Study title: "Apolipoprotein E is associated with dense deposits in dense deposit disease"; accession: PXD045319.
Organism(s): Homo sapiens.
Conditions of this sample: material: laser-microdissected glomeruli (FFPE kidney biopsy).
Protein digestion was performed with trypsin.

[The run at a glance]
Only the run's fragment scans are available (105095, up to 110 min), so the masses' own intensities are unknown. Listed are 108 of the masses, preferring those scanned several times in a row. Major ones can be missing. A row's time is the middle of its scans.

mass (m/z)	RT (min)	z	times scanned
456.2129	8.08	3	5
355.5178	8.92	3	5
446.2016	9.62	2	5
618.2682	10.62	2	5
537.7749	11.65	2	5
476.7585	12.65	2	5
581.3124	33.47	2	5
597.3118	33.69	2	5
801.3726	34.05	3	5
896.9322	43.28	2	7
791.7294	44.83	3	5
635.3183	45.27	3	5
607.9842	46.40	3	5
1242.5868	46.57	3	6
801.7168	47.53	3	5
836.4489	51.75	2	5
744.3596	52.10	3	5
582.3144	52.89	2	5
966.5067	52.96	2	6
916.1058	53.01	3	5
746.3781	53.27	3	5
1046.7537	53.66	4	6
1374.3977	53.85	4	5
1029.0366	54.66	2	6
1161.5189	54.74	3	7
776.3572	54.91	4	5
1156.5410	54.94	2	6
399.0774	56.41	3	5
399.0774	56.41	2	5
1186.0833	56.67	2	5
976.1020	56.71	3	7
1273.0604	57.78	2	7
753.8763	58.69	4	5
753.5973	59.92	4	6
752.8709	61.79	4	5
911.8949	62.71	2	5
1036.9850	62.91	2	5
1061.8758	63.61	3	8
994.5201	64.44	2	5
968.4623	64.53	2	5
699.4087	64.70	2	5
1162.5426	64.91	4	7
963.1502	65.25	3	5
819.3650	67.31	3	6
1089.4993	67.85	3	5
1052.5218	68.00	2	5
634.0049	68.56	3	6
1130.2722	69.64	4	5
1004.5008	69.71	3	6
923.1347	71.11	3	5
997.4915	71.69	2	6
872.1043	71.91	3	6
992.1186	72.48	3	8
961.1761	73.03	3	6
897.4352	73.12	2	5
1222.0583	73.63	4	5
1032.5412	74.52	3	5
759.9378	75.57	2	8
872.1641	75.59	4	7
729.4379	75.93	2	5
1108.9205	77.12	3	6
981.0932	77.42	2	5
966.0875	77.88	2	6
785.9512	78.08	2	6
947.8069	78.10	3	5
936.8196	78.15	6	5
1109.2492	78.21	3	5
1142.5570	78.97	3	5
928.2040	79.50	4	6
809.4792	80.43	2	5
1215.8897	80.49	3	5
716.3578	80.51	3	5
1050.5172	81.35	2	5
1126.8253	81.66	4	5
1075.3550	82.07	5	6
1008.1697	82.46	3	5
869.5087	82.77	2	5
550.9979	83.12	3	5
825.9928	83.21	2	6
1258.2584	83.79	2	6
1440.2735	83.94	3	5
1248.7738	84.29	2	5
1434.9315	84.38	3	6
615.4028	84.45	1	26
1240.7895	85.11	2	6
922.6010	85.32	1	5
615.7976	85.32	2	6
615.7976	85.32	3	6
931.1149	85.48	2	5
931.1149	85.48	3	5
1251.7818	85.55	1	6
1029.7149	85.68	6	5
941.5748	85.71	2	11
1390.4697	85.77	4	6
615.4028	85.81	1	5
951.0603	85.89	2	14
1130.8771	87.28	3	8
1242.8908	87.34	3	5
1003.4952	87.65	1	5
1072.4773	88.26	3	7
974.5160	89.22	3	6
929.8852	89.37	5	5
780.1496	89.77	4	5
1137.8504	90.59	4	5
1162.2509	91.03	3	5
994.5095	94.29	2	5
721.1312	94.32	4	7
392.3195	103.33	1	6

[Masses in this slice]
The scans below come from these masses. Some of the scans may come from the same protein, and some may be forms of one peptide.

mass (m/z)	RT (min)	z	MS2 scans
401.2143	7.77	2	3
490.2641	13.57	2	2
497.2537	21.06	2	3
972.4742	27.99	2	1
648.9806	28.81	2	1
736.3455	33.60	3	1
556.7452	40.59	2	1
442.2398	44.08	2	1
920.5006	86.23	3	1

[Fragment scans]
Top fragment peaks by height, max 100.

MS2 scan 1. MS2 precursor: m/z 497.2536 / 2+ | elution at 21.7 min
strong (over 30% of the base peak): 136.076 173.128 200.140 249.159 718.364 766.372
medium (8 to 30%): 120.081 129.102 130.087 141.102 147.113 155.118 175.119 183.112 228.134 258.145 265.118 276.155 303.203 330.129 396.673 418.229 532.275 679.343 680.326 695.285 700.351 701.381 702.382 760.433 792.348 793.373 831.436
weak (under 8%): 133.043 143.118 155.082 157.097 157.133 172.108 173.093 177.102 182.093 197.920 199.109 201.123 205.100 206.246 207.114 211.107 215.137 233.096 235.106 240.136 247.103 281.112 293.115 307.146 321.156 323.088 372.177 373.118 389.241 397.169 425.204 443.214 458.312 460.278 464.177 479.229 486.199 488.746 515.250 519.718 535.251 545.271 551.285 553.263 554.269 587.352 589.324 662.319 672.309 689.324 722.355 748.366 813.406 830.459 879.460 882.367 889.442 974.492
Call: NISFNDK(fo)K
Confidence: highly likely, 90%
Protein: Moesin (MSN, P26038) (or a close relative)
Fragment matches:
mz,ion
120.081,imm(F)
129.102,y1-H2O
130.087,y1-NH3
147.113,y1
200.140,a2
211.107,b2-NH3
228.134,b2
303.203,y2
418.229,y3
464.177,internal SFND
488.746,p-NH3++
515.250,y4-NH3
532.275,y4
662.319,y5-NH3
679.343,y5
748.366,y6-H2O
766.372,y6
879.460,y7

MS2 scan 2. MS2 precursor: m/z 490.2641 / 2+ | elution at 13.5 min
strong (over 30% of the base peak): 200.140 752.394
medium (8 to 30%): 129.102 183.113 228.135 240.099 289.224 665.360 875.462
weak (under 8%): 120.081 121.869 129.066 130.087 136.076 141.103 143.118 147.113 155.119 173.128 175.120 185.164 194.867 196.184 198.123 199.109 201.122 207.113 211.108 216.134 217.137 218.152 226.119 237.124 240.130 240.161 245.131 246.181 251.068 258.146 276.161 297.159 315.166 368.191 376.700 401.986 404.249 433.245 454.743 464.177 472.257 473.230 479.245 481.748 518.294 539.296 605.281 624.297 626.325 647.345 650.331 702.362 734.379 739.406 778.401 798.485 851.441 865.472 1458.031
Compared with scan 1, the neutral mass is about 13.98 Da lighter. The peaks in common include that scan's b2 and y1. Moved by the same mass: that scan's y2 to 289.224, y3 to 404.249, y4 to 518.294, y5 to 665.360, y6 to 752.394.
Call: NISFNDK(me)K
Confidence: highly likely, 90%
Protein: Moesin (MSN, P26038) (or a close relative)
Fragment matches:
mz,ion
120.081,imm(F)
129.102,y1-H2O
130.087,y1-NH3
147.113,y1
173.128,internal IS-CO
183.113,internal IS-H2O
200.140,a2
201.122,internal IS
211.108,b2-NH3
228.135,b2
258.146,internal DK(me)
289.224,y2
297.159,b3-H2O
315.166,b3
368.191,y6-NH3++
376.700,y6++
404.249,y3
433.245,y7++
464.177,internal SFND
481.748,p-NH3++
518.294,y4
647.345,y5-H2O
665.360,y5
734.379,y6-H2O
752.394,y6
865.472,y7

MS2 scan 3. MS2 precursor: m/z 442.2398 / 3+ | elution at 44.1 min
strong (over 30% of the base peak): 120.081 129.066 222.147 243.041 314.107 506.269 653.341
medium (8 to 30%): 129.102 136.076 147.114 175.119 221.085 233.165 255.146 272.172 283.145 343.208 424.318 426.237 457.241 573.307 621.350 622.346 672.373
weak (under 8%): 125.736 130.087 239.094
Call: no peptide assigned

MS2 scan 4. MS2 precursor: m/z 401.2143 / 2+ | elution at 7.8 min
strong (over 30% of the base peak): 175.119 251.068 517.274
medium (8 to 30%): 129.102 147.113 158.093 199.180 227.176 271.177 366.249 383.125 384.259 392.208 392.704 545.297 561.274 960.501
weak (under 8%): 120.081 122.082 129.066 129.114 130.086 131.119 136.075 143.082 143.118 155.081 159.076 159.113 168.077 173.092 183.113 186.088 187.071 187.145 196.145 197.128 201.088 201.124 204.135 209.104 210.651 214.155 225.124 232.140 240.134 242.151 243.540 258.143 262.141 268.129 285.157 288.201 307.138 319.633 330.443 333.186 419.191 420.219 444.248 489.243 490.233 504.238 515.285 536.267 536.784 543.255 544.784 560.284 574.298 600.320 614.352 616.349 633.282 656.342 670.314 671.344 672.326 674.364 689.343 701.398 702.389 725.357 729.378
Call: QGVPSTGR
Confidence: almost certain, 99%
Protein: PDZ and LIM domain protein 5 (PDLIM5, Q96HC4)
Fragment matches:
mz,ion
129.114,imm(R)
158.093,a2
168.077,b2-H2O
175.119,y1
186.088,b2
232.140,y2
268.129,b3-NH3
285.157,b3
333.186,y3
392.208,p-H2O++
392.704,p-NH3++
420.219,y4
517.274,y5
616.349,y6
656.342,y7-NH3

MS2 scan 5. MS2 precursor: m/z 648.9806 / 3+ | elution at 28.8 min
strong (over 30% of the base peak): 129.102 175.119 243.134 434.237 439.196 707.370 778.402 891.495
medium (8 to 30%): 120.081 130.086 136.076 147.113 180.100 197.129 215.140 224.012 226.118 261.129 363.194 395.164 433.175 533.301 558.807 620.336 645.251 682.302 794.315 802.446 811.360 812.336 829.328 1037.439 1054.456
Call: AN(deam)NSQEPSPQLASSVASTR
Confidence: about even, 45%
Lower-ranked matches: ANN(deam)SQEPSPQLASSVASTR (less likely, 30%); ANNSQ(deam)EPSPQLASSVASTR (less likely, 15%)
Protein: PDZ and LIM domain protein 5 (PDLIM5, Q96HC4)
Fragment matches (top candidate):
mz,ion
175.119,y1
226.118,internal PQ
363.194,y3
434.237,y4
533.301,y5
558.807,y11++
620.336,y6
645.251,b6
707.370,y7
778.402,y8
829.328,b8
891.495,y9
1054.456,b10

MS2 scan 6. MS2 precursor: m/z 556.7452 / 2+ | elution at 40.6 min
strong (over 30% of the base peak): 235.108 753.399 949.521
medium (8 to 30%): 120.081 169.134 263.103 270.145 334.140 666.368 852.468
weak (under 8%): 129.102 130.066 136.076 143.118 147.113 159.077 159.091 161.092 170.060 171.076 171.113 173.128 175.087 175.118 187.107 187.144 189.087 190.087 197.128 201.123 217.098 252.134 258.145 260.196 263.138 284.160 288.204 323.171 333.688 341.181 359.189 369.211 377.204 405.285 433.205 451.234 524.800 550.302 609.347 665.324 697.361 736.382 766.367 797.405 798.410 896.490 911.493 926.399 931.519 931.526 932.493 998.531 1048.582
Call: WC(cam)TDVFER
Confidence: highly likely, 90%
Protein: Heat shock 70 kDa protein 12B (HSPA12B, Q96MM6)
Fragment matches:
mz,ion
120.081,imm(F)
159.091,imm(W)
175.118,y1
451.234,y3
550.302,y4
665.324,y5
766.367,y6
926.399,y7
Probable co-eluting peptide: DFAVSTVPVSGPSHLR [z=3] - b2 263.103, y2 288.204, b3 334.140, b4 433.205, y5 609.347, y6 666.368, y7 753.399, y8 852.468, y9 949.521, y10 1048.582

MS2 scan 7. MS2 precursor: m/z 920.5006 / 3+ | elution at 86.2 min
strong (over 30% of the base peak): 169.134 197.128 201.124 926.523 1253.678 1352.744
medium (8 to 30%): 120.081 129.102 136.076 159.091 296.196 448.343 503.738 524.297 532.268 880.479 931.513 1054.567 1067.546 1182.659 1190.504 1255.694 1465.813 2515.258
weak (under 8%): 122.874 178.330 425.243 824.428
Call: DIPVVIDADGLWLVAQQPALIHGYR
Confidence: highly likely, 90%
Protein: ATP-dependent (S)-NAD(P)H-hydrate dehydratase (NAXD, Q8IW45)
Fragment matches:
mz,ion
136.076,imm(Y)
159.091,imm(W)
169.134,internal PV-CO
197.128,internal PV
201.124,a2
296.196,internal PVV
425.243,b4
524.297,b5
532.268,y4
926.523,y8
1054.567,y9
1182.659,y10
1253.678,y11
1352.744,y12
1465.813,y13

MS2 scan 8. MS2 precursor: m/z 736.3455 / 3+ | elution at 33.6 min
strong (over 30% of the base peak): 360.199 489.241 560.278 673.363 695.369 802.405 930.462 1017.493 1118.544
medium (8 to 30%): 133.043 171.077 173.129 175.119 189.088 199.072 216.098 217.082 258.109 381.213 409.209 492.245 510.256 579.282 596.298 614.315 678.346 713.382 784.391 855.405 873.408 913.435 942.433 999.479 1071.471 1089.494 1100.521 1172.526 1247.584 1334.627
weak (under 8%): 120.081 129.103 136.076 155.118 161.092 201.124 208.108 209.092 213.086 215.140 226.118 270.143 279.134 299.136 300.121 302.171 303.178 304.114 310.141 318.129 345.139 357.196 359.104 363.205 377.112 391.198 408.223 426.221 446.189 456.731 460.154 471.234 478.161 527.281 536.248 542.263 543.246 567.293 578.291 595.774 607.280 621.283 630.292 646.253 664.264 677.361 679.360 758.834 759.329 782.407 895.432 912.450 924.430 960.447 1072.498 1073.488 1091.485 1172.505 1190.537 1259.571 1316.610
Call: QPTVTSVC(cam)SETSQELAEGQR
Confidence: almost certain, 99%
Protein: PDZ and LIM domain protein 5 (PDLIM5, Q96HC4)
Fragment matches:
mz,ion
133.043,imm(C(cam))
161.092,internal TS-CO
171.077,internal TS-H2O
173.129,internal TV-CO
175.119,y1
189.088,internal TS
199.072,internal SE-H2O
201.124,internal TV
208.108,b2-H2O
209.092,b2-NH3
216.098,internal SQ
217.082,internal SE
226.118,b2
258.109,internal QE
300.121,internal SET-H2O
302.171,internal TVT
303.178,y2
310.141,b3-NH3
318.129,internal SET
345.139,internal SQE
359.104,internal C(cam)SE-H2O
360.199,y3
377.112,internal C(cam)SE
408.223,b4-H2O
409.209,b4-NH3
446.189,internal ETSQ
456.731,y8-H2O++
471.234,y4-H2O
478.161,internal C(cam)SET
489.241,y4
510.256,b5-NH3
527.281,b5
542.263,y5-H2O
560.278,y5
596.298,b6-H2O
614.315,b6
673.363,y6
695.369,b7-H2O
713.382,b7
784.391,y7-H2O
802.405,y7
855.405,b8-H2O
873.408,b8
912.450,y8-H2O
913.435,y8-NH3
930.462,y8
942.433,b9-H2O
960.447,b9
999.479,y9-H2O
1017.493,y9
1071.471,b10-H2O
1089.494,b10
1118.544,y10
1172.526,b11-H2O
1190.537,b11
1247.584,y11
1316.610,y12-H2O
1334.627,y12

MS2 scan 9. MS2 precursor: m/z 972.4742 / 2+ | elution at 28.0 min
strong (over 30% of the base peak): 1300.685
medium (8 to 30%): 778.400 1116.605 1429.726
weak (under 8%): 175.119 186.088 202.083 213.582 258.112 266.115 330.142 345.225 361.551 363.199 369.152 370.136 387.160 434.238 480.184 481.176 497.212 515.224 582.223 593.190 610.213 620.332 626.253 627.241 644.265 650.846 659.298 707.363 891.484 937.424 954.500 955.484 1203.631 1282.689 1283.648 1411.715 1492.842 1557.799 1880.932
Call: ANNSQEPSPQLASSVASTR
Confidence: almost certain, 99%
Protein: PDZ and LIM domain protein 5 (PDLIM5, Q96HC4)
Fragment matches:
mz,ion
175.119,y1
186.088,b2
202.083,internal NS
330.142,internal NSQ
363.199,y3
369.152,b4-H2O
370.136,b4-NH3
387.160,b4
434.238,y4
497.212,b5-H2O
515.224,b5
620.332,y6
626.253,b6-H2O
627.241,b6-NH3
644.265,b6
650.846,y13++
707.363,y7
778.400,y8
891.484,y9
1116.605,y11
1203.631,y12
1282.689,y13-H2O
1283.648,y13-NH3
1300.685,y13
1411.715,y14-H2O
1429.726,y14
1557.799,y15

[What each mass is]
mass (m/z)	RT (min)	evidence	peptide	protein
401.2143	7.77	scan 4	QGVPSTGR	PDLIM5
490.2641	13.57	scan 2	NISFNDK(me)K	MSN (or a close relative)
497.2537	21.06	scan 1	NISFNDK(fo)K	MSN (or a close relative)
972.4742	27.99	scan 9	ANNSQEPSPQLASSVASTR	PDLIM5
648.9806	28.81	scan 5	AN(deam)NSQEPSPQLASSVASTR (site uncertain)	PDLIM5
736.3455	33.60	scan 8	QPTVTSVC(cam)SETSQELAEGQR	PDLIM5
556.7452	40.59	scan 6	WC(cam)TDVFER	HSPA12B
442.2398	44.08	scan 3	no label	-
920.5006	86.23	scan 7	DIPVVIDADGLWLVAQQPALIHGYR	NAXD

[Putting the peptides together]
- Scans 4, 5, 8 and 9: 3 peptides of PDZ and LIM domain protein 5 (PDLIM5, Q96HC4). These scans cover residues 206-225, 306-324 and 368-375 of its 596 residues.